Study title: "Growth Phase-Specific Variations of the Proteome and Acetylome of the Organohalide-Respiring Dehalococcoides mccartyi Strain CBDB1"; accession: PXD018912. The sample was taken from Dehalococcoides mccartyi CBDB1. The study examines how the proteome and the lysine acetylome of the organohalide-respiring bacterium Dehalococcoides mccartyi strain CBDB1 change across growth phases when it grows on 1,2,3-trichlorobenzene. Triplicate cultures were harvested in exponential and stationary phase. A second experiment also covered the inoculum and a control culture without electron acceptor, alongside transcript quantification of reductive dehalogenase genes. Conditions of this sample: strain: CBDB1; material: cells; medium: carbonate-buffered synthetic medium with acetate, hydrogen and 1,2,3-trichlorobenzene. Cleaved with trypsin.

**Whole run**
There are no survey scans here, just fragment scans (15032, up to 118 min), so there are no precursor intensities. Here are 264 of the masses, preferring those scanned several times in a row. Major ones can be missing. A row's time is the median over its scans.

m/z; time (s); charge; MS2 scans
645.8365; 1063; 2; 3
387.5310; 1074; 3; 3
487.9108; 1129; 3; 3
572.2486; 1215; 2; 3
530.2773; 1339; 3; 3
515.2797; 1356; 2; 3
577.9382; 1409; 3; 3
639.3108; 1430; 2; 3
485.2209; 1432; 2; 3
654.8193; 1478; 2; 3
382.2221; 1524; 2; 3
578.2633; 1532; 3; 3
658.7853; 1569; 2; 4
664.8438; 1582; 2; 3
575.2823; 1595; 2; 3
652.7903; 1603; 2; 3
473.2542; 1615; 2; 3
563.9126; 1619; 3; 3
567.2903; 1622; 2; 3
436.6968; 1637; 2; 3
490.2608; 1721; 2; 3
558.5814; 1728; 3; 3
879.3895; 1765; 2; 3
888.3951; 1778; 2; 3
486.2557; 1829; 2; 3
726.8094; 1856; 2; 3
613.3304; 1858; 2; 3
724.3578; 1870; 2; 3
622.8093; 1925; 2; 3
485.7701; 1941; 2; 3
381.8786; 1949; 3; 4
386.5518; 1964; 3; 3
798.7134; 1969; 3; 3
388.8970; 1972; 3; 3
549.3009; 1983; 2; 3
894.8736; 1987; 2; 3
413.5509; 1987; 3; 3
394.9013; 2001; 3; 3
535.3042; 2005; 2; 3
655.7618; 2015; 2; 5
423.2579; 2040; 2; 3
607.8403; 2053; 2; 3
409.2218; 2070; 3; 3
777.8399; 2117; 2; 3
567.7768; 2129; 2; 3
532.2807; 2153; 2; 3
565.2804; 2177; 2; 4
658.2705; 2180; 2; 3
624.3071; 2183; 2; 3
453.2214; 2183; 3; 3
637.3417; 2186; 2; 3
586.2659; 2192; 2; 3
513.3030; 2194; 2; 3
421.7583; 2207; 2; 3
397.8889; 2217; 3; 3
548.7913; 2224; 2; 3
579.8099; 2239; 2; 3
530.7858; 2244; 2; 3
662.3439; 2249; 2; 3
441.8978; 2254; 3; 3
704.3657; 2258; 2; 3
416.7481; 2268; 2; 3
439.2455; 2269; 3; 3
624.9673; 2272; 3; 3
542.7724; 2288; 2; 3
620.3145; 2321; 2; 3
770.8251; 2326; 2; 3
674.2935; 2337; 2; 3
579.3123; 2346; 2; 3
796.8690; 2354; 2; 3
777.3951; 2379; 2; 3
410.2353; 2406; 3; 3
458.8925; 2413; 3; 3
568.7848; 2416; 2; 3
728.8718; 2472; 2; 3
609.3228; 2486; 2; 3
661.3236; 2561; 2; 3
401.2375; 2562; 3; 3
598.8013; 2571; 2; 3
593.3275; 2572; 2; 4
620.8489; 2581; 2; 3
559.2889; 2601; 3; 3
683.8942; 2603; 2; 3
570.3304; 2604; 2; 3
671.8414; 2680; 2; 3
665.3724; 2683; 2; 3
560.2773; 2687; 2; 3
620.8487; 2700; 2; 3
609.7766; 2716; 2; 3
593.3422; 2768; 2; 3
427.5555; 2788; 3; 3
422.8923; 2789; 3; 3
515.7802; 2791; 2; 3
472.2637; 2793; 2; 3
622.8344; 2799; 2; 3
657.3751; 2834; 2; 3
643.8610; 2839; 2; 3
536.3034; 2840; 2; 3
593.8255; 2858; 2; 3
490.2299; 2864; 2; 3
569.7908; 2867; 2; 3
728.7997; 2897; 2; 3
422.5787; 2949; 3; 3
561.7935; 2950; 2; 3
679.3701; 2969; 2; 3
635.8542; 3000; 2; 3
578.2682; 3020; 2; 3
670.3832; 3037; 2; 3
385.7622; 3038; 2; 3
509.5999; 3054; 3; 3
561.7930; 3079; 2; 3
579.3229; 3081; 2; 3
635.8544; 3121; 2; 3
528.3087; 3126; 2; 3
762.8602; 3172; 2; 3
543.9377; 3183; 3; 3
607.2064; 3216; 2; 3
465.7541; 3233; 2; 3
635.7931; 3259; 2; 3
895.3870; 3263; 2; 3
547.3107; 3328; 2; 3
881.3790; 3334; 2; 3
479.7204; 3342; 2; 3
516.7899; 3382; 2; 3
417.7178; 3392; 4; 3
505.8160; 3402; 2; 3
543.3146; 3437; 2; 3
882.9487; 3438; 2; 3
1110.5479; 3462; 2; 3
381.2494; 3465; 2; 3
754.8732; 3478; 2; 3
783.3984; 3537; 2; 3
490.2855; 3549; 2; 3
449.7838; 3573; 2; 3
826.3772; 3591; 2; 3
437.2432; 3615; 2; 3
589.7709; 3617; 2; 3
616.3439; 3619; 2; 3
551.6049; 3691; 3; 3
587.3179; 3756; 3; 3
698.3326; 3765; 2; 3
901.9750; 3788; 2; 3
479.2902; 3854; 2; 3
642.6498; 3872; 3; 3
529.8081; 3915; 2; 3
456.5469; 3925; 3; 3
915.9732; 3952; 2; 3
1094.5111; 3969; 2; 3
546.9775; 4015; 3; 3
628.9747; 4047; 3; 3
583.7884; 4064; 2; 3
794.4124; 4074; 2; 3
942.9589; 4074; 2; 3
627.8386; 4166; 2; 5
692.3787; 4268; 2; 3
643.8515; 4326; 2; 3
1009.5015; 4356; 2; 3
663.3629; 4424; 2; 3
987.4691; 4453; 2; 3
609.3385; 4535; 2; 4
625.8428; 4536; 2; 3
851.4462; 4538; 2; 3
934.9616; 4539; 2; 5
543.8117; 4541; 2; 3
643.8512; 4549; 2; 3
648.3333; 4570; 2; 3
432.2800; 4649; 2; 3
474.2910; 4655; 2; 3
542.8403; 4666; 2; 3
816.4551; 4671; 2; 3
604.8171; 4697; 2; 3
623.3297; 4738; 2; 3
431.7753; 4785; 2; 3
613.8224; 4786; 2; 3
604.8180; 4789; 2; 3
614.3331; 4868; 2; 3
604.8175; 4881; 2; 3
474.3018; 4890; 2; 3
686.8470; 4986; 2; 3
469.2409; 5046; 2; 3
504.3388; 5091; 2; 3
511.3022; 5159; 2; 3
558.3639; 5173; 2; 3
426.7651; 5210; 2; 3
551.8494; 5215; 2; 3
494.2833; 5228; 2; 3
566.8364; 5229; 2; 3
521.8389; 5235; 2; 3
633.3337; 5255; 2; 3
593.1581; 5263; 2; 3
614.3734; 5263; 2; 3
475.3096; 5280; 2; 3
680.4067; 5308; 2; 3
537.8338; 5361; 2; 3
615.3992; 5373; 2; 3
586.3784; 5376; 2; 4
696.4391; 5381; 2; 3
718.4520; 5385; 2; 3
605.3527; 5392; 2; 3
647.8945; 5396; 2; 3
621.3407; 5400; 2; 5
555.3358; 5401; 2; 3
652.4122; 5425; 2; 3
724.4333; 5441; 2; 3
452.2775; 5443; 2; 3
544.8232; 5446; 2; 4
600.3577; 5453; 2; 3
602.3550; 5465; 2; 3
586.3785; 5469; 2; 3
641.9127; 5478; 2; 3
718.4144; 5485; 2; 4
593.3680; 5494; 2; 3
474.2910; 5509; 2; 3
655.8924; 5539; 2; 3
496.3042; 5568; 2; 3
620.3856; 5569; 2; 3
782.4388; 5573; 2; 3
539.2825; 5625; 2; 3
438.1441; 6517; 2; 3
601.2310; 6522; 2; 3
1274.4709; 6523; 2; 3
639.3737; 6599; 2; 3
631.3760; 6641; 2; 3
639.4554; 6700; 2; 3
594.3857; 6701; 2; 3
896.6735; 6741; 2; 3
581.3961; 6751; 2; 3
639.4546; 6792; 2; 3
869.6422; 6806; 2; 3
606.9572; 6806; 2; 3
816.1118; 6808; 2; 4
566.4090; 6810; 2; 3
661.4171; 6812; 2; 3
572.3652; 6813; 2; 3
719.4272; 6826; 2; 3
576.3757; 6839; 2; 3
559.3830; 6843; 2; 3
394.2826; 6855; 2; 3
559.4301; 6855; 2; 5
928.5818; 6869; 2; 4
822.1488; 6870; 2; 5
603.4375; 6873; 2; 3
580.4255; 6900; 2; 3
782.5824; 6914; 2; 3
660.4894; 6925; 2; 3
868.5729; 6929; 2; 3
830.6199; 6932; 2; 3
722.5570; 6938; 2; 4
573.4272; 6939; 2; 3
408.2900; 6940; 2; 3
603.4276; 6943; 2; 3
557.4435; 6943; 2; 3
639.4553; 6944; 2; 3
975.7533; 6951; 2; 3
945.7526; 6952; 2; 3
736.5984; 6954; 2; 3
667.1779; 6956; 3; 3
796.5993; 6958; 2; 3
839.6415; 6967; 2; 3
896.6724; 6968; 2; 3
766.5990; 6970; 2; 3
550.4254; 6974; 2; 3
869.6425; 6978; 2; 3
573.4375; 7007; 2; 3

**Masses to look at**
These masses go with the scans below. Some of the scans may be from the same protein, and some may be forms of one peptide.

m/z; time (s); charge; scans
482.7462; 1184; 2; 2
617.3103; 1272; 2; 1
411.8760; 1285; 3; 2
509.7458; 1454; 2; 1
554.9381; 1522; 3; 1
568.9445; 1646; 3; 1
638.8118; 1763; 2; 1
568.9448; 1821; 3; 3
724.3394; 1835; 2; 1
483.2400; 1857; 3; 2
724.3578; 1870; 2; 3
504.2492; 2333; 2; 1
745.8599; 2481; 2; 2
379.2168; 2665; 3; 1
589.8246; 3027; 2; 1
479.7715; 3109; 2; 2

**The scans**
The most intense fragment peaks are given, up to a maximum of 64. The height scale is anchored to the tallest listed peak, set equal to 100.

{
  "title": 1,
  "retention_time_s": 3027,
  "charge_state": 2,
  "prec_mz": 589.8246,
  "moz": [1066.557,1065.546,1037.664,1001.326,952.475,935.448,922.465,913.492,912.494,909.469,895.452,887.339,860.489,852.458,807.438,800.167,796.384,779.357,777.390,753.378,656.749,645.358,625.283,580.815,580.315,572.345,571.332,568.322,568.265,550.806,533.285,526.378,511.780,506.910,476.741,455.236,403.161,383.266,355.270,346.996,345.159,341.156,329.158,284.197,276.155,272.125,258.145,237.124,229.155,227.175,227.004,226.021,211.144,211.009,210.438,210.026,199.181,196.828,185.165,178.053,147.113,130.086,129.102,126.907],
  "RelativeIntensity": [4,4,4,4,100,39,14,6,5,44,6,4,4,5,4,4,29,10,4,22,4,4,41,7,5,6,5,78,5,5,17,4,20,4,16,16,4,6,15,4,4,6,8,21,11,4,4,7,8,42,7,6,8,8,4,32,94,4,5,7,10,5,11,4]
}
Matched peaks:
y1 +K 147.11
y2 +E 276.16
y4 +YE 568.27
y5 +G 625.28
y6 +K[+43.0058] 796.38
y7 +V 895.45
y8 +G 952.48
y8²⁺ 476.74
y9²⁺ +L 533.29
b2 +LL 227.18
b3 +G 284.20
b4 +V 383.27
y1-H2O 129.10
y1-NH3 130.09
y2-H2O 258.15
y6-NH3 779.36
y8-NH3 935.45
a2 199.18
a4 355.27
p-H2O²⁺ 580.82
Top candidate: LLGVK[+43.0058]GYEEK
How sure: 90%
Source protein: Uncharacterized protein (cbdbA1245, A0A916NZA8)

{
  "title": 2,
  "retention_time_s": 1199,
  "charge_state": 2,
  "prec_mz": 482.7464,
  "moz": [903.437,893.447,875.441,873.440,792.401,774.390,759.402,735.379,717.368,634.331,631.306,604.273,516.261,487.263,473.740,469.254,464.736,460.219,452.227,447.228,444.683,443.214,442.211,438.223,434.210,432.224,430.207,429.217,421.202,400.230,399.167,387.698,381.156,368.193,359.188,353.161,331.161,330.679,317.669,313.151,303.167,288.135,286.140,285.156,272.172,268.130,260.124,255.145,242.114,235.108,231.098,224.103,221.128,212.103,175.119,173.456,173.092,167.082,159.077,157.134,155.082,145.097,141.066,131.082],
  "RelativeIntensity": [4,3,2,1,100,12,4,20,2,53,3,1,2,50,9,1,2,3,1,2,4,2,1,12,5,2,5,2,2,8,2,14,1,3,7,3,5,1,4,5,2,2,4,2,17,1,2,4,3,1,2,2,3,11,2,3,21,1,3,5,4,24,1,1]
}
Matched peaks:
y1 +R 175.12
y2 +P 272.17
y3 +Q 400.23
y4 +S 487.26
y5 +F 634.33
y5²⁺ 317.67
y6 +T 735.38
y6²⁺ 368.19
y7 +G 792.40
y8 +T 893.45
y8²⁺ 447.23
b2 +AT 173.09
b4 +GT 331.16
y2-NH3 255.15
y4-H2O 469.25
y6-H2O 717.37
y6-H2O²⁺ 359.19
y7-H2O 774.39
y7-H2O²⁺ 387.70
y8-H2O 875.44
y8-H2O²⁺ 438.22
b2-H2O 155.08
b3-H2O 212.10
b4-H2O 313.15
b5-H2O 460.22
a2 145.10
a4 303.17
p-H2O²⁺ 473.74
TG-CO internal 131.08
TG-H2O internal 141.07
TG internal 159.08
FS internal 235.11
TGT-H2O internal 242.11
TGT internal 260.12
Top candidate: ATGTFSQPR
How sure: 99%
Source protein: Uncharacterized protein (cbdbA1245, A0A916NZA8)

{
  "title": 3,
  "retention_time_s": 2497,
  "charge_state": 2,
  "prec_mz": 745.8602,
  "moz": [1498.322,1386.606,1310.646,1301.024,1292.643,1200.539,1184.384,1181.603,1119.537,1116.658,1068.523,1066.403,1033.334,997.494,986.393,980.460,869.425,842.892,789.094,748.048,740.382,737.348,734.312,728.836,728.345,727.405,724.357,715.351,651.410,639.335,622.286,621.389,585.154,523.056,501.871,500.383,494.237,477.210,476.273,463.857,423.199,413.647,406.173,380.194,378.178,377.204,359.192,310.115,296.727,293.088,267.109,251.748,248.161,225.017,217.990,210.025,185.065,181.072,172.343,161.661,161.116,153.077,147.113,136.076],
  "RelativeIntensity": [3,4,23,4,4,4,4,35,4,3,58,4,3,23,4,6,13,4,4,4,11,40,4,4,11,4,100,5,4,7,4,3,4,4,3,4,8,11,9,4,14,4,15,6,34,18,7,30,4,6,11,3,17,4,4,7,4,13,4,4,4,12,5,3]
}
Matched peaks:
y1 +K 147.11
y2 +T 248.16
y3 +E 377.20
y4 +V 476.27
y5 +Y 639.34
y6 +T 740.38
y7 +E 869.43
y8 +Q 997.49
y9 +A 1068.52
y10 +I 1181.60
y11 +E 1310.65
b1 +[+43.0058]-H 181.07
b2 +E 310.12
b3 +I 423.20
b4 +A 494.24
y3-H2O 359.19
y8-NH3 980.46
y11-H2O 1292.64
b6-NH3 734.31
a1 153.08
p-NH3²⁺ 737.35
imm. Y 136.08
Top candidate: [+43.0058]-HEIAQETYVETK
How sure: 90%
Source protein: Uncharacterized protein (cbdbA1245, A0A916NZA8)

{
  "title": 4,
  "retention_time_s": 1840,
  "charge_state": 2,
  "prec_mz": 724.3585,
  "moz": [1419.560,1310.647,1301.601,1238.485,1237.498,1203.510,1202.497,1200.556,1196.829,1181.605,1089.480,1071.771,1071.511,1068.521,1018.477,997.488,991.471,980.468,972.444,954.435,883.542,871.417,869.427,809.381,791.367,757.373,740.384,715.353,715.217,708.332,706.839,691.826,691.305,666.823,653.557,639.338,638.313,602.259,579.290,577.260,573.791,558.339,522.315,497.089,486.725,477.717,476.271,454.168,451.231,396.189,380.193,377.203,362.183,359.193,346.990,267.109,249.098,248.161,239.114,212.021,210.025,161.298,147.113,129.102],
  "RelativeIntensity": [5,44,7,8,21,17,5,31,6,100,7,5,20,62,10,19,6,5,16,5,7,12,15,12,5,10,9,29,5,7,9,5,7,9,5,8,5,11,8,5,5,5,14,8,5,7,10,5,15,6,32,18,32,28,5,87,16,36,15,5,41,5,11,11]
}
Against scan 3, the neutral mass is about 43.00 Da lighter. The peaks in common include scan 3's y4, y5, y6, y7, y8, y9, y10 and y11. Moved by the same mass: scan 3's b2 to 267.11, b3 to 380.19, b4 to 451.23.
Matched peaks:
y1 +K 147.11
y2 +T 248.16
y3 +E 377.20
y4 +V 476.27
y5 +Y 639.34
y6 +T 740.38
y7 +E 869.43
y8 +Q 997.49
y9 +A 1068.52
y10 +I 1181.61
y11 +E 1310.65
b2 +HE 267.11
b3 +I 380.19
b4 +A 451.23
b5 +Q 579.29
b6 +E 708.33
b7 +T 809.38
b8 +Y 972.44
b8²⁺ 486.73
b9 +V 1071.51
b10 +E 1200.56
b11 +T 1301.60
y1-H2O 129.10
y3-H2O 359.19
b2-H2O 249.10
b3-H2O 362.18
b6-NH3 691.31
b7-H2O 791.37
b7-H2O²⁺ 396.19
b8-H2O 954.44
b8-H2O²⁺ 477.72
a2 239.11
p-H2O²⁺ 715.35
Top candidate: HEIAQETYVETK
How sure: 99%
Source protein: Uncharacterized protein (cbdbA1245, A0A916NZA8)

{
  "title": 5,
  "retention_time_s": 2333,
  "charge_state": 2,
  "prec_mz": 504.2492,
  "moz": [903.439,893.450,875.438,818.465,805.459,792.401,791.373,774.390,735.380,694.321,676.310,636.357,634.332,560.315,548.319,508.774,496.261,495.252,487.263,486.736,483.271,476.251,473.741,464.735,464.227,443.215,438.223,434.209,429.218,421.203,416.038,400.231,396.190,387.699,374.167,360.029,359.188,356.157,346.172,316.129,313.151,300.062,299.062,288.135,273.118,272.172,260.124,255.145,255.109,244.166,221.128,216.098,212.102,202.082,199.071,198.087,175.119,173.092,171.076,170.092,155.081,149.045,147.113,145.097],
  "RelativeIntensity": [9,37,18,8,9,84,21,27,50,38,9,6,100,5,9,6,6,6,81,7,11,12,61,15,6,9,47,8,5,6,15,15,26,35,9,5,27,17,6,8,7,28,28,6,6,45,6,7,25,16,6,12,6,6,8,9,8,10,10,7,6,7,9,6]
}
Compared with scan 2, this peptide measures about 43.01 Da heavier. Recurring here: scan 2's y1, y2, y3, y4, y5, y6, y7 and y8. Moved by the same mass: that scan's b2 to 216.10, b4 to 374.17.
Matched peaks:
y1 +R 175.12
y2 +P 272.17
y3 +Q 400.23
y4 +S 487.26
y5 +F 634.33
y6 +T 735.38
y7 +G 792.40
y8 +T 893.45
b2 +[+43.0058]-AT 216.10
b3 +G 273.12
b4 +T 374.17
y2-NH3 255.15
y6-H2O²⁺ 359.19
y7-H2O 774.39
y7-H2O²⁺ 387.70
y8-H2O 875.44
y8-H2O²⁺ 438.22
b2-H2O 198.09
b3-H2O 255.11
b4-H2O 356.16
a4 346.17
TGT internal 260.12
SQP internal 313.15
Top candidate: [+43.0058]-ATGTFSQPR
How sure: 90%
Source protein: Uncharacterized protein (cbdbA1245, A0A916NZA8)

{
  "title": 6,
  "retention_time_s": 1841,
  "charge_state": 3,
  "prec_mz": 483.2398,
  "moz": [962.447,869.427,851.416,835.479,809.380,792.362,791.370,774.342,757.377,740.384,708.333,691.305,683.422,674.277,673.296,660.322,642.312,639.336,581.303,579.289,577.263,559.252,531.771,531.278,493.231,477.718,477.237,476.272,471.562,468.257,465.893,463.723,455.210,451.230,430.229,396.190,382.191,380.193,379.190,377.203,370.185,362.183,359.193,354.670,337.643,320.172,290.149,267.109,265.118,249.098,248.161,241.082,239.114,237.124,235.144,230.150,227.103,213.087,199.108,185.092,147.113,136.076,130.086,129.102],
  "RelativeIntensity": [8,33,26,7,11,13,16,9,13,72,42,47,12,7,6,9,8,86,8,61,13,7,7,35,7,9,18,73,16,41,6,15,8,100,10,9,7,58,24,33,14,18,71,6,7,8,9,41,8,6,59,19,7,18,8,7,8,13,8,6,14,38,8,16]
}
The same neutral mass as scan 4, in a different charge state and at about the same time. Recurring here: scan 4's b7, y1, y2, y3, y4, y5, y6 and y7.
Matched peaks:
y1 +K 147.11
y2 +T 248.16
y3 +E 377.20
y4 +V 476.27
y5 +Y 639.34
y5²⁺ 320.17
y6 +T 740.38
y7 +E 869.43
b2 +HE 267.11
b3 +I 380.19
b4 +A 451.23
b5 +Q 579.29
b5²⁺ 290.15
b6 +E 708.33
b6²⁺ 354.67
b7 +T 809.38
y1-H2O 129.10
y1-NH3 130.09
y2-H2O 230.15
y3-H2O 359.19
y7-H2O 851.42
b2-H2O 249.10
b3-H2O 362.18
b6-NH3 691.31
b7-H2O 791.37
b7-H2O²⁺ 396.19
b8-H2O²⁺ 477.72
a2 239.11
p-H2O³⁺ 477.24
TY-CO internal 237.12
TY internal 265.12
ETYV internal 493.23
imm. Y 136.08
Top candidate: HEIAQETYVETK
How sure: 99%
Source protein: Uncharacterized protein (cbdbA1245, A0A916NZA8)

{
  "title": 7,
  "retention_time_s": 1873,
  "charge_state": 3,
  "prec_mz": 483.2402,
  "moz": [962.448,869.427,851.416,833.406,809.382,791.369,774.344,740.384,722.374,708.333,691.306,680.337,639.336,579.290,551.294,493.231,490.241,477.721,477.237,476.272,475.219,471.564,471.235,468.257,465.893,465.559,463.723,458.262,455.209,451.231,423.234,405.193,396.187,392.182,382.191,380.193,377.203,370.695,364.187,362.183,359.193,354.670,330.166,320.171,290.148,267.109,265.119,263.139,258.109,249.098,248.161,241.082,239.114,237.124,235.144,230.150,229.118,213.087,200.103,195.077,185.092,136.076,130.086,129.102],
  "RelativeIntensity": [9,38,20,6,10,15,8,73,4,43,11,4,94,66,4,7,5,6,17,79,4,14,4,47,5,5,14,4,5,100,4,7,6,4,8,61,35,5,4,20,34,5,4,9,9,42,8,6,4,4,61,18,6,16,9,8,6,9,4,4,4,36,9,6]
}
The same precursor as scan 6. Shared peaks include scan 6's b7, y2, y3, y4, y5, y5²⁺, y6 and y7.
Matched peaks:
y2 +TK 248.16
y3 +E 377.20
y4 +V 476.27
y5 +Y 639.34
y5²⁺ 320.17
y6 +T 740.38
y6²⁺ 370.70
y7 +E 869.43
b2 +HE 267.11
b3 +I 380.19
b4 +A 451.23
b5 +Q 579.29
b5²⁺ 290.15
b6 +E 708.33
b6²⁺ 354.67
b7 +T 809.38
b7²⁺ 405.19
y1-H2O 129.10
y1-NH3 130.09
y2-H2O 230.15
y3-H2O 359.19
y4-H2O 458.26
y6-H2O 722.37
y7-H2O 851.42
y8-H2O²⁺ 490.24
b2-H2O 249.10
b3-H2O 362.18
b6-NH3 691.31
b7-H2O 791.37
b7-H2O²⁺ 396.19
b8-H2O²⁺ 477.72
a2 239.11
a4 423.23
a5 551.29
a6 680.34
p-H2O³⁺ 477.24
AQ internal 200.10
VE internal 229.12
YV-CO internal 235.14
TY-CO internal 237.12
QE internal 258.11
YV internal 263.14
TY internal 265.12
VET internal 330.17
TYV internal 364.19
YVE internal 392.18
ETYV internal 493.23
imm. Y 136.08
Top candidate: HEIAQETYVETK
How sure: 99%
Source protein: Uncharacterized protein (cbdbA1245, A0A916NZA8)

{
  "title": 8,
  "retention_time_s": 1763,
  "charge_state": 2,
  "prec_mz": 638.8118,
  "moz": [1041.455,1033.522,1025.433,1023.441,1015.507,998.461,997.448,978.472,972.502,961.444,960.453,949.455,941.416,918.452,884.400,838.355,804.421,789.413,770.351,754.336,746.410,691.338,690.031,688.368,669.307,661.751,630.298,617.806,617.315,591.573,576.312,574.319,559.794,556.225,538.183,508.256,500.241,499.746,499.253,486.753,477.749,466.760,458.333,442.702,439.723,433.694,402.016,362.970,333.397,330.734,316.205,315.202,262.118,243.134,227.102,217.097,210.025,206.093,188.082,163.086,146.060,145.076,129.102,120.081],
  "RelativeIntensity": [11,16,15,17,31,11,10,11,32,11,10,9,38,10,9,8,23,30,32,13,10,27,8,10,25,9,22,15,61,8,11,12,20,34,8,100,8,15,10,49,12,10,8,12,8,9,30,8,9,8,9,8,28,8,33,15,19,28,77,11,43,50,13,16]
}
Matched peaks:
y6 688.37
y7 +T 789.41
y8 +E 918.45
y9 +P 1015.51
y9²⁺ 508.26
b2 +FN 262.12
y1-H2O 129.10
y9-H2O²⁺ 499.25
y9-NH3²⁺ 499.75
p-NH3²⁺ 630.30
imm. F 120.08
Top candidate: FNPETAPDK[+43.0058]SK
How sure: 85%
Source protein: Uncharacterized protein (cbdbA1245, A0A916NZA8)

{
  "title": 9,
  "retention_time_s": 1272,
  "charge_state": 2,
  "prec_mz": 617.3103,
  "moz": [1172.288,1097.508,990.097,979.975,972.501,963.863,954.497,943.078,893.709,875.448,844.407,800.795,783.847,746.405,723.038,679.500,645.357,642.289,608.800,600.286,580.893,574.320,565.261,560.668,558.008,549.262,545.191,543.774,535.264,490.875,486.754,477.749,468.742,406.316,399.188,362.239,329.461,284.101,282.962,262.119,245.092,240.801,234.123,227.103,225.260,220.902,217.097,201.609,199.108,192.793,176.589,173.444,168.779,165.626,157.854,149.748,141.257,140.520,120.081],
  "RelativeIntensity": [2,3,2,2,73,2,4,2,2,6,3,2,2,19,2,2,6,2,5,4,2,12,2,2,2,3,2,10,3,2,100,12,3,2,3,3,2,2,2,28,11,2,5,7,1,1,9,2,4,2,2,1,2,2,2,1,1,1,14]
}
Compared with scan 8, this peptide measures about 43.00 Da lighter. The peaks in common include that scan's b2. Shifted by that mass, divided by the ion's charge: that scan's y6 to 645.36, y7 to 746.41, y8 to 875.45, y9 to 972.50, y9²⁺ to 486.75.
Matched peaks:
y3 +KSK 362.24
y5 +PD 574.32
y6 +A 645.36
y7 +T 746.41
y8 +E 875.45
y9 +P 972.50
y9²⁺ 486.75
y10²⁺ +N 543.77
b2 +FN 262.12
y9-H2O 954.50
y9-H2O²⁺ 477.75
y10-NH3²⁺ 535.26
b2-NH3 245.09
b6-H2O 642.29
a2 234.12
p-NH3²⁺ 608.80
PE-CO internal 199.11
PE internal 227.10
PETA internal 399.19
imm. F 120.08
Top candidate: FNPETAPDKSK
How sure: 99%
Source protein: Uncharacterized protein (cbdbA1245, A0A916NZA8)

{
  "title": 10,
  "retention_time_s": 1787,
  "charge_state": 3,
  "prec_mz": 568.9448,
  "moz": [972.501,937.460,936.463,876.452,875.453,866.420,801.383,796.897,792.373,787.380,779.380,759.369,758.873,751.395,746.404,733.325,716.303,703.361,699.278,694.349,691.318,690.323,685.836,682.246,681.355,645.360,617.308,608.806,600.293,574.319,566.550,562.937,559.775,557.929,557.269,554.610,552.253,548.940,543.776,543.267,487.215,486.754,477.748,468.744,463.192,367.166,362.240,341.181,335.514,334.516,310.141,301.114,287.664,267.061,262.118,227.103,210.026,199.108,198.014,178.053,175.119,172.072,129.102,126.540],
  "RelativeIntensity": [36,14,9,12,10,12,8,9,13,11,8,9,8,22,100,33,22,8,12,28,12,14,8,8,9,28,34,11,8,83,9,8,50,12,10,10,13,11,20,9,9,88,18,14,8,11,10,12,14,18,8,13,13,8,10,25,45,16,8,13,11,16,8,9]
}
Relative to scan 9, this peptide measures about 471.21 Da heavier. Shared peaks include scan 9's y3, y5, y6, y7, y8, y9, y9²⁺ and y10²⁺. Moved by the same mass: scan 9's b2 to 733.33 (b6 here).
Matched peaks:
y3 +KSK 362.24
y5 +PD 574.32
y5²⁺ 287.66
y6 +A 645.36
y7 +T 746.40
y8 +E 875.45
y9 +P 972.50
y9²⁺ 486.75
y10²⁺ +N 543.78
y11²⁺ +F 617.31
b2 +NG 172.07
b3 +E 301.11
b6 +K[+43.0058]FN 733.33
b6²⁺ 367.17
y1-H2O 129.10
y9-H2O²⁺ 477.75
y12-NH3²⁺ 694.35
y13-NH3²⁺ 758.87
y14-NH3²⁺ 787.38
b6-NH3 716.30
p-H2O³⁺ 562.94
PE-CO internal 199.11
PE internal 227.10
FN internal 262.12
PDK internal 341.18
y13-NH3²⁺ M+1 759.37
Top candidate: NGEK[+43.0058]FNPETAPDKSK
How sure: 50%
Also possible: [+43.0058]-NGEKFNPETAPDKSK [25%]
The peaks do not settle the modification site.
Source protein: Uncharacterized protein (cbdbA1245, A0A916NZA8), if the peptide is right

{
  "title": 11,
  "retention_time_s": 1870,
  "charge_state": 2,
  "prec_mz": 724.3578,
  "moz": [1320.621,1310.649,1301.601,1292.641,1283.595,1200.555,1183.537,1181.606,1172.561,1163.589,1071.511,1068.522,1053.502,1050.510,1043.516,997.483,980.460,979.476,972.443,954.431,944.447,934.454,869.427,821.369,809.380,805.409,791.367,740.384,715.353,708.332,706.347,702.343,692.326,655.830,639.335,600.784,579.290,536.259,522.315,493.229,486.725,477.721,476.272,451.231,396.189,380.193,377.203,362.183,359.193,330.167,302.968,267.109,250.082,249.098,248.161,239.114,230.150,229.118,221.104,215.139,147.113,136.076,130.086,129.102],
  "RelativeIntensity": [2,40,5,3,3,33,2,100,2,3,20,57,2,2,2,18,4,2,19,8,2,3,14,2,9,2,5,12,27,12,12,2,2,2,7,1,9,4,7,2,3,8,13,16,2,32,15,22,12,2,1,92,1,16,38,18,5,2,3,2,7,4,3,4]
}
The same precursor as scan 4. The peaks in common include that scan's y4, y5, y6, y7, y8, y9, y10 and y11.
Matched peaks:
y1 +K 147.11
y2 +T 248.16
y3 +E 377.20
y4 +V 476.27
y5 +Y 639.34
y6 +T 740.38
y7 +E 869.43
y8 +Q 997.48
y9 +A 1068.52
y10 +I 1181.61
y11 +E 1310.65
y11²⁺ 655.83
b2 +HE 267.11
b3 +I 380.19
b4 +A 451.23
b5 +Q 579.29
b6 +E 708.33
b7 +T 809.38
b8 +Y 972.44
b8²⁺ 486.73
b9 +V 1071.51
b9²⁺ 536.26
b10 +E 1200.56
b10²⁺ 600.78
b11 +T 1301.60
y1-H2O 129.10
y1-NH3 130.09
y2-H2O 230.15
y3-H2O 359.19
y8-H2O 979.48
y8-NH3 980.46
y9-H2O 1050.51
y10-H2O 1163.59
y11-H2O 1292.64
b2-H2O 249.10
b3-H2O 362.18
b7-H2O 791.37
b7-H2O²⁺ 396.19
b8-H2O 954.43
b8-H2O²⁺ 477.72
b9-H2O 1053.50
b10-NH3 1183.54
b11-H2O 1283.60
a2 239.11
a8 944.45
a9 1043.52
a10 1172.56
p-H2O²⁺ 715.35
VE internal 229.12
VET internal 330.17
ETYV internal 493.23
imm. Y 136.08
Top candidate: HEIAQETYVETK
How sure: 99%
Source protein: Uncharacterized protein (cbdbA1245, A0A916NZA8)

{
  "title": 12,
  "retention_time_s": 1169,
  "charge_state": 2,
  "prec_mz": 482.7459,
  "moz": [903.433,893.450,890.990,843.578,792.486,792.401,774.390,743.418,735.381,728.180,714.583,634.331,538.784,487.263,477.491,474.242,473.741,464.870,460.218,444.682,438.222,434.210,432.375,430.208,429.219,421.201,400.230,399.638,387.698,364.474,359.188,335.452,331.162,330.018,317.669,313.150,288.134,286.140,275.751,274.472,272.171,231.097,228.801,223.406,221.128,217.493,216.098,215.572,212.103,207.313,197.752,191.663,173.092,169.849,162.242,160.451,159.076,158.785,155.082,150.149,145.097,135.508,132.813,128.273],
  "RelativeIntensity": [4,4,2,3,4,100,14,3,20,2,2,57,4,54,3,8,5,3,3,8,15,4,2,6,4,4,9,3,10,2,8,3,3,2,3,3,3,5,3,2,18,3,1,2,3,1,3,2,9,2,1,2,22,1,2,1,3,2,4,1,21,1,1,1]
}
The same precursor as scan 2. Recurring here: that scan's y2, y3, y4, y5, y5²⁺, y6, y7 and y8.
Matched peaks:
y2 +PR 272.17
y3 +Q 400.23
y4 +S 487.26
y5 +F 634.33
y5²⁺ 317.67
y6 +T 735.38
y7 +G 792.40
y8 +T 893.45
b2 +AT 173.09
b4 +GT 331.16
y6-H2O²⁺ 359.19
y7-H2O 774.39
y7-H2O²⁺ 387.70
y8-H2O²⁺ 438.22
b2-H2O 155.08
b3-H2O 212.10
b4-H2O 313.15
b5-H2O 460.22
a2 145.10
p-H2O²⁺ 473.74
TG internal 159.08
SQ internal 216.10
Top candidate: ATGTFSQPR
How sure: 99%
Source protein: Uncharacterized protein (cbdbA1245, A0A916NZA8)

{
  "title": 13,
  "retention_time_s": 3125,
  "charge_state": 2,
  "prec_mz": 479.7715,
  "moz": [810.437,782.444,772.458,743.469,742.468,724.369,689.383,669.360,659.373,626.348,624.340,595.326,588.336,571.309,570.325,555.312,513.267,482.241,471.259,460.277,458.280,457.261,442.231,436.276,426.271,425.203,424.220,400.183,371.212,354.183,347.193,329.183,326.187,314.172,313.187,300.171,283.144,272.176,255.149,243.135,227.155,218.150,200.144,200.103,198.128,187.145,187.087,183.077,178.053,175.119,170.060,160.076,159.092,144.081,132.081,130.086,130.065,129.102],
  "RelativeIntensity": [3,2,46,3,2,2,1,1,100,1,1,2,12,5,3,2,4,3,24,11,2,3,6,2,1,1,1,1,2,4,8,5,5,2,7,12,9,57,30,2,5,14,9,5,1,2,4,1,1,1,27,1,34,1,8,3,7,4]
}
Matched peaks:
y2 +AK 218.15
y3 +E 347.19
y4 +I 460.28
y5 +Q 588.34
y6 +A 659.37
y7 +L 772.46
b2 +WL 300.17
b3 +A 371.21
y1-H2O 129.10
y1-NH3 130.09
y3-H2O 329.18
y5-H2O 570.33
y5-NH3 571.31
b4-NH3 482.24
b5-NH3 595.33
b6-NH3 724.37
a2 272.18
p-NH3²⁺ 471.26
AQ internal 200.10
IE internal 243.14
LAQ internal 313.19
IEA internal 314.17
LAQI internal 426.27
AQIE internal 442.23
imm. W 159.09
Top candidate: WLAQIEAK
How sure: 99%
Source protein: Uncharacterized protein (cbdbA1245, A0A916NZA8)

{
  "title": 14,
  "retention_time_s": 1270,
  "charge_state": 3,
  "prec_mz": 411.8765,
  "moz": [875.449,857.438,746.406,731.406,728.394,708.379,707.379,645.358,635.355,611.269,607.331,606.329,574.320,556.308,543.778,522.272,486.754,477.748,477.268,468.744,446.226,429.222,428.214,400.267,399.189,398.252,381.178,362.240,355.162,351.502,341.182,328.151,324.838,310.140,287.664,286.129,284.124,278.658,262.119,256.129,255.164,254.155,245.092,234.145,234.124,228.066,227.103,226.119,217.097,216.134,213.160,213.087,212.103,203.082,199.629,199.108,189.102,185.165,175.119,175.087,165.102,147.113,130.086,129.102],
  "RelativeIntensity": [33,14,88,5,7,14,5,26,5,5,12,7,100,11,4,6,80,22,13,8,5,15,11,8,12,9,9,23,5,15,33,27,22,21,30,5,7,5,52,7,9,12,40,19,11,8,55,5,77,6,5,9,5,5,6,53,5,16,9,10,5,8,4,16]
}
Same neutral mass as scan 9, at another charge and at about the same time. The peaks in common include that scan's b2, y3, y5, y6, y7, y8, y9²⁺ and y10²⁺.
Matched peaks:
y1 +K 147.11
y2 +S 234.15
y3 +K 362.24
y4 +D 477.27
y5 +P 574.32
y5²⁺ 287.66
y6 +A 645.36
y7 +T 746.41
y8 +E 875.45
y9²⁺ +P 486.75
y9³⁺ 324.84
y10²⁺ +N 543.78
b2 +FN 262.12
y1-H2O 129.10
y1-NH3 130.09
y2-H2O 216.13
y5-H2O 556.31
y5-H2O²⁺ 278.66
y7-H2O 728.39
y8-H2O 857.44
y8-H2O²⁺ 429.22
y9-H2O²⁺ 477.75
b2-NH3 245.09
a2 234.12
PE-CO internal 199.11
NP internal 212.10
PD internal 213.09
PE internal 227.10
APD internal 284.12
PET-H2O internal 310.14
PET internal 328.15
PDK internal 341.18
PETA internal 399.19
PDKS internal 428.21
PETAPD internal 611.27
Top candidate: FNPETAPDKSK
How sure: 99%
Source protein: Uncharacterized protein (cbdbA1245, A0A916NZA8)

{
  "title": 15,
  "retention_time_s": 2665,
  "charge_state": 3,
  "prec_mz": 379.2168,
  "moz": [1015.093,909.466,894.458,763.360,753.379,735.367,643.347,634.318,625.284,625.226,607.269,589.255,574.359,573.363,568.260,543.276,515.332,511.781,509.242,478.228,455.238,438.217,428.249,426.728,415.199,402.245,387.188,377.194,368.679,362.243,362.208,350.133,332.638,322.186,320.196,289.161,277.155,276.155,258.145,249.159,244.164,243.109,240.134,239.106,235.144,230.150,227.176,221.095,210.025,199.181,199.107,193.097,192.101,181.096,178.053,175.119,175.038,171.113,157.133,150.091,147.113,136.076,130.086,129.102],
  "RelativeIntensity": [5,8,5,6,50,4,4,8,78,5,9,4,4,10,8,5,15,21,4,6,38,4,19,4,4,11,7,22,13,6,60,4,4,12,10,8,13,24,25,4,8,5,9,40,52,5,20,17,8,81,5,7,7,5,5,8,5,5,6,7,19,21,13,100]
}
Relative to scan 1, this peptide measures about 43.01 Da lighter. The peaks in common include scan 1's b2, y1, y2, y4 and y5. Shifted by that mass, divided by the ion's charge: scan 1's y6 to 753.38, y8 to 909.47, y8²⁺ to 455.24, y9²⁺ to 511.78.
Matched peaks:
y1 +K 147.11
y2 +E 276.16
y4 +YE 568.26
y5 +G 625.28
y6 +K 753.38
y6²⁺ 377.19
y7²⁺ +V 426.73
y8 +G 909.47
y8²⁺ 455.24
y9²⁺ +L 511.78
b2 +LL 227.18
y1-H2O 129.10
y1-NH3 130.09
y2-H2O 258.15
y3-H2O 387.19
y5-H2O 607.27
y6-H2O 735.37
y6-NH3²⁺ 368.68
a2 199.18
LG internal 171.11
GY-CO internal 193.10
GY internal 221.10
GYE internal 350.13
KGYE internal 478.23
imm. Y 136.08
Top candidate: LLGVKGYEEK
How sure: 99%
Source protein: Uncharacterized protein (cbdbA1245, A0A916NZA8)

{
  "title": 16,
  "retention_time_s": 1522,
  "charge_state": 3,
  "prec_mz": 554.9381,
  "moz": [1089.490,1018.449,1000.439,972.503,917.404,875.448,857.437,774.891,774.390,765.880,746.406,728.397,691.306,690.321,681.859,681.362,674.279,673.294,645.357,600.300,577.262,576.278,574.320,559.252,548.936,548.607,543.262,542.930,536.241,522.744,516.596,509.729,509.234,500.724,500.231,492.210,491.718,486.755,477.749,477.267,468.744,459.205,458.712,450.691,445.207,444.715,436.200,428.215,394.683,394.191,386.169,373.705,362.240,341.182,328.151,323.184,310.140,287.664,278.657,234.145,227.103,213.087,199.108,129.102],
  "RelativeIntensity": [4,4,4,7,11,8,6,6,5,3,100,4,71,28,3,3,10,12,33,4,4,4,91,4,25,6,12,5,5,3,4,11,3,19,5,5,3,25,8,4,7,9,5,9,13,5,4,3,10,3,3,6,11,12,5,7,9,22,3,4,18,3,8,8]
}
Relative to scan 14, this peptide measures about 429.18 Da heavier. Shared peaks include that scan's y3, y4, y5, y5²⁺, y6, y7, y8 and y9²⁺. Shifted by that mass: scan 14's b2 to 691.31 (b6 here).
Matched peaks:
y2 +SK 234.15
y3 +K 362.24
y4 +D 477.27
y5 +P 574.32
y5²⁺ 287.66
y6 +A 645.36
y6²⁺ 323.18
y7 +T 746.41
y7²⁺ 373.71
y8 +E 875.45
y9 +P 972.50
y9²⁺ 486.76
y12²⁺ +KFN 681.36
y14²⁺ +GE 774.39
y14³⁺ 516.60
b5 577.26
b6 +N 691.31
b7²⁺ +P 394.68
b8 +E 917.40
b8²⁺ 459.21
b9 +T 1018.45
b9²⁺ 509.73
b10 +A 1089.49
y1-H2O 129.10
y5-H2O²⁺ 278.66
y7-H2O 728.40
y8-H2O 857.44
y9-H2O²⁺ 477.75
y14-NH3²⁺ 765.88
b5-H2O 559.25
b6-H2O 673.29
b6-NH3 674.28
b7-NH3²⁺ 386.17
b8-NH3²⁺ 450.69
b9-H2O 1000.44
b9-H2O²⁺ 500.72
b10-H2O²⁺ 536.24
p-H2O³⁺ 548.94
PE-CO internal 199.11
PD internal 213.09
PE internal 227.10
PET-H2O internal 310.14
PET internal 328.15
PDK internal 341.18
PDKS internal 428.22
y12²⁺ M+1 681.86
y14²⁺ M+1 774.89
Top candidate: N[+0.9840]GEKFNPETAPDKSK
How sure: 99%
Source protein: Uncharacterized protein (cbdbA1245, A0A916NZA8)

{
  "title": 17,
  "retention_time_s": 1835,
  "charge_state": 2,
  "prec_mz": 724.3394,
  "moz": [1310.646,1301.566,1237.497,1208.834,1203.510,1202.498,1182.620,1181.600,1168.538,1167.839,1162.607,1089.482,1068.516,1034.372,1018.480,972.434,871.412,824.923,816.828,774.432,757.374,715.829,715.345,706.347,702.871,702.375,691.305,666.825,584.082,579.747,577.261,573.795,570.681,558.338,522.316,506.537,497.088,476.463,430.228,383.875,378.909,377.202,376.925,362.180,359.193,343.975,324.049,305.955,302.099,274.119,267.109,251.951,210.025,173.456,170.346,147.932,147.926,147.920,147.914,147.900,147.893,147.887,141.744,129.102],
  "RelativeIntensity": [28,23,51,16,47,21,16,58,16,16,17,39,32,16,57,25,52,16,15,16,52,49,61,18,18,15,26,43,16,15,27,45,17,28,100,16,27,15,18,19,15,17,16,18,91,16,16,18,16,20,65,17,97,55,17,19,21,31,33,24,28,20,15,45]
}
Relative to scan 16, this peptide measures about 215.13 Da lighter. Shared peaks include that scan's b5, b6 and b10. Moved by the same mass, divided by the ion's charge: that scan's y5 to 359.19 (y3 here), y6 to 430.23 (y4 here), y9 to 757.37 (y7 here), y12²⁺ to 573.80 (y10²⁺ here), y14²⁺ to 666.83 (y12²⁺ here).
Matched peaks:
y3 +PDK 359.19
y4 +A 430.23
y7 +PET 757.37
y8 +N 871.41
y9 +F 1018.48
y10²⁺ +K 573.80
y12²⁺ +GE 666.83
b3 +N[+0.9840]GE 302.10
b5 +KF 577.26
b6 +N 691.31
b10 1089.48
b12 +PD 1301.57
y1-H2O 129.10
b11-H2O 1168.54
p-NH3²⁺ 715.83
Top candidate: N[+0.9840]GEKFNPETAPDK
How sure: 99%
Source protein: Uncharacterized protein (cbdbA1245, A0A916NZA8)

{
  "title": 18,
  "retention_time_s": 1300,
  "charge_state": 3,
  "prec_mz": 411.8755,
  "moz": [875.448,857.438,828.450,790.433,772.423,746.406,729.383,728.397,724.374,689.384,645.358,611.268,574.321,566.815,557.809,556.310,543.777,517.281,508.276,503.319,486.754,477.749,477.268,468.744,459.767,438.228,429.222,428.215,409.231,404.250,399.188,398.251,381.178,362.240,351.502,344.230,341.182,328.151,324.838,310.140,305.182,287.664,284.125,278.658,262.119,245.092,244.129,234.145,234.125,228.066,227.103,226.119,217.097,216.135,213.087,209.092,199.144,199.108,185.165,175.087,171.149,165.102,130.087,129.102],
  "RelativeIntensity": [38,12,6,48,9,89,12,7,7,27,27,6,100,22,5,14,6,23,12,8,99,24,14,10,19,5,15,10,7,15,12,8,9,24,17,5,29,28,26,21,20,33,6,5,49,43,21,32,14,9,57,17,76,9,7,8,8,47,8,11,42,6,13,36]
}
Same neutral mass as scan 9, in a different charge state and at about the same time. The peaks in common include scan 9's b2, y3, y5, y6, y7, y8, y9²⁺ and y10²⁺.
Matched peaks:
y2 +SK 234.15
y3 +K 362.24
y4 +D 477.27
y5 +P 574.32
y5²⁺ 287.66
y6 +A 645.36
y7 +T 746.41
y8 +E 875.45
y8²⁺ 438.23
y9²⁺ +P 486.75
y9³⁺ 324.84
y10²⁺ +N 543.78
b2 +FN 262.12
y1-H2O 129.10
y1-NH3 130.09
y2-H2O 216.14
y3-H2O 344.23
y5-H2O 556.31
y5-H2O²⁺ 278.66
y7-H2O 728.40
y7-NH3 729.38
y8-H2O 857.44
y8-H2O²⁺ 429.22
y9-H2O²⁺ 477.75
b2-NH3 245.09
a2 234.13
PE-CO internal 199.11
PE-H2O internal 209.09
PD internal 213.09
PE internal 227.10
DK internal 244.13
APD internal 284.13
PET-H2O internal 310.14
PET internal 328.15
PDK internal 341.18
PETA internal 399.19
PDKS internal 428.22
PETAPD internal 611.27
Top candidate: FNPETAPDKSK
How sure: 99%
Source protein: Uncharacterized protein (cbdbA1245, A0A916NZA8)

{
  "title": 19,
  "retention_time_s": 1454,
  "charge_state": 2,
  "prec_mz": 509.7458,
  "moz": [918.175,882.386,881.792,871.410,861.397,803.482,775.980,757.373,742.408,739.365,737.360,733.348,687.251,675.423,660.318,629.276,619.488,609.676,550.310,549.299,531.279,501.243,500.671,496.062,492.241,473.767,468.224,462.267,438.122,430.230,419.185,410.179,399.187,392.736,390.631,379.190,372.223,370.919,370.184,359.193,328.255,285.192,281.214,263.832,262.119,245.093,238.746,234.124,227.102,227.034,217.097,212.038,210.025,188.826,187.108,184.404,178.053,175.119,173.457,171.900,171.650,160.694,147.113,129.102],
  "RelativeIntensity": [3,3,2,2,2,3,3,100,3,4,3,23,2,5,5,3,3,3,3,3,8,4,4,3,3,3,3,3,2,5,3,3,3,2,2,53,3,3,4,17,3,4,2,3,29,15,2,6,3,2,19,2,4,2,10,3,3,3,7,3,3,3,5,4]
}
Relative to scan 18, this peptide measures about 215.13 Da lighter. The peaks in common include scan 18's b2. Shifted by that mass: that scan's y3 to 147.11 (y1 here), y5 to 359.19 (y3 here), y6 to 430.23 (y4 here), y7 to 531.28 (y5 here), y8 to 660.32 (y6 here).
Matched peaks:
y1 +K 147.11
y3 +PD 359.19
y4 +A 430.23
y5 +T 531.28
y6 +E 660.32
y7 +P 757.37
y7²⁺ 379.19
y8 +N 871.41
b2 +FN 262.12
y1-H2O 129.10
y7-H2O 739.37
y7-H2O²⁺ 370.18
b2-NH3 245.09
a2 234.12
PE internal 227.10
PETA internal 399.19
Top candidate: FNPETAPDK
How sure: 99%
Source protein: Uncharacterized protein (cbdbA1245, A0A916NZA8)

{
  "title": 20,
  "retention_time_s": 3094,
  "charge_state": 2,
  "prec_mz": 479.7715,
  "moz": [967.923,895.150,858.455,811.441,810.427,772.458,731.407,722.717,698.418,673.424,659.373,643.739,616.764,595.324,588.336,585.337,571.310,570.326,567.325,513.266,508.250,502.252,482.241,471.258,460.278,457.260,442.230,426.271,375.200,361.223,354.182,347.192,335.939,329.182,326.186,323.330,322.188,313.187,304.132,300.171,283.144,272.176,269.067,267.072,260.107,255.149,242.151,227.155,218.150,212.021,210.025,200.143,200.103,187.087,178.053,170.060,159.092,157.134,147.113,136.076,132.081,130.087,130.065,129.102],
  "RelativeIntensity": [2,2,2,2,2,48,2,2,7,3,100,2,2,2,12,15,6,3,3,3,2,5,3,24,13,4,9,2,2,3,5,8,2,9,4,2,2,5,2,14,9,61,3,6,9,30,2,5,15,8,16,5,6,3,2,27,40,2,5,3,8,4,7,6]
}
The same precursor as scan 13. Shared peaks include scan 13's b2, y2, y3, y4, y5, y6 and y7.
Matched peaks:
y1 +K 147.11
y2 +A 218.15
y3 +E 347.19
y4 +I 460.28
y5 +Q 588.34
y6 +A 659.37
y7 +L 772.46
b2 +WL 300.17
y1-H2O 129.10
y1-NH3 130.09
y3-H2O 329.18
y5-H2O 570.33
y5-NH3 571.31
b4-NH3 482.24
b5-NH3 595.32
a2 272.18
p-NH3²⁺ 471.26
AQ internal 200.10
QI internal 242.15
LAQ internal 313.19
LAQI internal 426.27
AQIE internal 442.23
imm. W 159.09
Top candidate: WLAQIEAK
How sure: 99%
Source protein: Uncharacterized protein (cbdbA1245, A0A916NZA8)

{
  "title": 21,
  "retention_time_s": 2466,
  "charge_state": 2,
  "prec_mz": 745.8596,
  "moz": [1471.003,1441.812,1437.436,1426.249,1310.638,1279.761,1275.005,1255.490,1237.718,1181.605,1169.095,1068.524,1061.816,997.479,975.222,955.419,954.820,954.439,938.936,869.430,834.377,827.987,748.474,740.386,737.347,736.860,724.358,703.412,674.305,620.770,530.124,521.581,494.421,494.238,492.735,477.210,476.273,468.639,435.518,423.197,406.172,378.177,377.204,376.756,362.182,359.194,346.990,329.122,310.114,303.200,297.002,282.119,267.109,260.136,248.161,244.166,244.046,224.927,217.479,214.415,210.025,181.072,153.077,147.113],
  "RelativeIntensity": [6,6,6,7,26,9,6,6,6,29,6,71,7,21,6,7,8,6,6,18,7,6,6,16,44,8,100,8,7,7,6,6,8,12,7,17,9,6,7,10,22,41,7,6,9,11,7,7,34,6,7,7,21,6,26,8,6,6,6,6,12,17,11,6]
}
The same precursor as scan 3. Shared peaks include that scan's y3, y4, y6, y7, y8, y9, y10 and y11.
Matched peaks:
y1 +K 147.11
y2 +T 248.16
y3 +E 377.20
y4 +V 476.27
y6 +TY 740.39
y7 +E 869.43
y8 +Q 997.48
y9 +A 1068.52
y10 +I 1181.61
y11 +E 1310.64
b1 +[+43.0058]-H 181.07
b2 +E 310.11
b3 +I 423.20
b4 +A 494.24
y3-H2O 359.19
y6-NH3²⁺ 362.18
b7-H2O 834.38
a1 153.08
a2 282.12
p-H2O²⁺ 736.86
p-NH3²⁺ 737.35
Top candidate: [+43.0058]-HEIAQETYVETK
How sure: 90%
Source protein: Uncharacterized protein (cbdbA1245, A0A916NZA8)

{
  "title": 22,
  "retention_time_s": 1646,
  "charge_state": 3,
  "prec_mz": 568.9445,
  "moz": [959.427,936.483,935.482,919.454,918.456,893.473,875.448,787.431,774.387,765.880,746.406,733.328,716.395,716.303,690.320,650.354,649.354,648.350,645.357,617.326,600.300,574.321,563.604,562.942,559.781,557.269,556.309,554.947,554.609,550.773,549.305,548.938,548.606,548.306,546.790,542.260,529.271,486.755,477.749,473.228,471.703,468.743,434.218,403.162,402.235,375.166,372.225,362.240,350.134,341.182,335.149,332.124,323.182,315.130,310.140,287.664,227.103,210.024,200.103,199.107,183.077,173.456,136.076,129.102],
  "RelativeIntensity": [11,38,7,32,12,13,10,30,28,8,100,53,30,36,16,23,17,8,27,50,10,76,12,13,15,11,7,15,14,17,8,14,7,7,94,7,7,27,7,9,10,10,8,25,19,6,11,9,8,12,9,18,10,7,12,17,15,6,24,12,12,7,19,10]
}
Relative to scan 16, the neutral mass is about 42.02 Da heavier. Recurring here: scan 16's y5, y5²⁺, y6, y6²⁺, y7, y8, y9²⁺ and y14²⁺. Shifted by that mass: scan 16's b6 to 733.33, b8 to 959.43.
Matched peaks:
y3 +KSK 362.24
y5 +PD 574.32
y5²⁺ 287.66
y6 +A 645.36
y6²⁺ 323.18
y7 +T 746.41
y8 +E 875.45
y9²⁺ +P 486.76
y14²⁺ 774.39
b6 733.33
b8 +PE 959.43
y1-H2O 129.10
y5-H2O 556.31
y9-H2O²⁺ 477.75
y14-NH3²⁺ 765.88
b6-NH3 716.30
b8-NH3²⁺ 471.70
p-H2O³⁺ 562.94
PDK internal 341.18
Top candidate: [+43.0058]-NGEKFNPETAPDKSK
How sure: 75%
Source protein: Uncharacterized protein (cbdbA1245, A0A916NZA8), if the peptide is right

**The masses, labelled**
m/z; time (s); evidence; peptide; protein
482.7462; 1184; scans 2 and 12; ATGTFSQPR; Uncharacterized protein (A0A916NZA8)
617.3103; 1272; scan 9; FNPETAPDKSK; Uncharacterized protein (A0A916NZA8)
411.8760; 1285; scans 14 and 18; FNPETAPDKSK; Uncharacterized protein (A0A916NZA8)
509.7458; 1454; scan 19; FNPETAPDK; Uncharacterized protein (A0A916NZA8)
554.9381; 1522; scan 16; N[+0.9840]GEKFNPETAPDKSK; Uncharacterized protein (A0A916NZA8)
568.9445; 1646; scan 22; [+43.0058]-NGEKFNPETAPDKSK (uncertain); Uncharacterized protein (A0A916NZA8), if the peptide is right
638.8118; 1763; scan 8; FNPETAPDK[+43.0058]SK; Uncharacterized protein (A0A916NZA8)
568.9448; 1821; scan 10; NGEK[+43.0058]FNPETAPDKSK (uncertain); Uncharacterized protein (A0A916NZA8), if the peptide is right
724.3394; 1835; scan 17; N[+0.9840]GEKFNPETAPDK; Uncharacterized protein (A0A916NZA8)
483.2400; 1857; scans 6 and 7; HEIAQETYVETK; Uncharacterized protein (A0A916NZA8)
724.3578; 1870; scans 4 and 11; HEIAQETYVETK; Uncharacterized protein (A0A916NZA8)
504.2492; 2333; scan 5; [+43.0058]-ATGTFSQPR; Uncharacterized protein (A0A916NZA8)
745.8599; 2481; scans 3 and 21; [+43.0058]-HEIAQETYVETK; Uncharacterized protein (A0A916NZA8)
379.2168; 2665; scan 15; LLGVKGYEEK; Uncharacterized protein (A0A916NZA8)
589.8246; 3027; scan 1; LLGVK[+43.0058]GYEEK; Uncharacterized protein (A0A916NZA8)
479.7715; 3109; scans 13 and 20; WLAQIEAK; Uncharacterized protein (A0A916NZA8)

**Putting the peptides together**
- Scans 1, 2, 3, 4, 5, 6, 7, 8, 9, 11, 12, 13, 14, 15, 16, 17, 18, 19, 20 and 21: 8 peptides of Uncharacterized protein (cbdbA1245, A0A916NZA8). These scans cover residues 33-55, 65-85 and 91-100 of its 115 residues. Scans 10 and 22 may belong here too.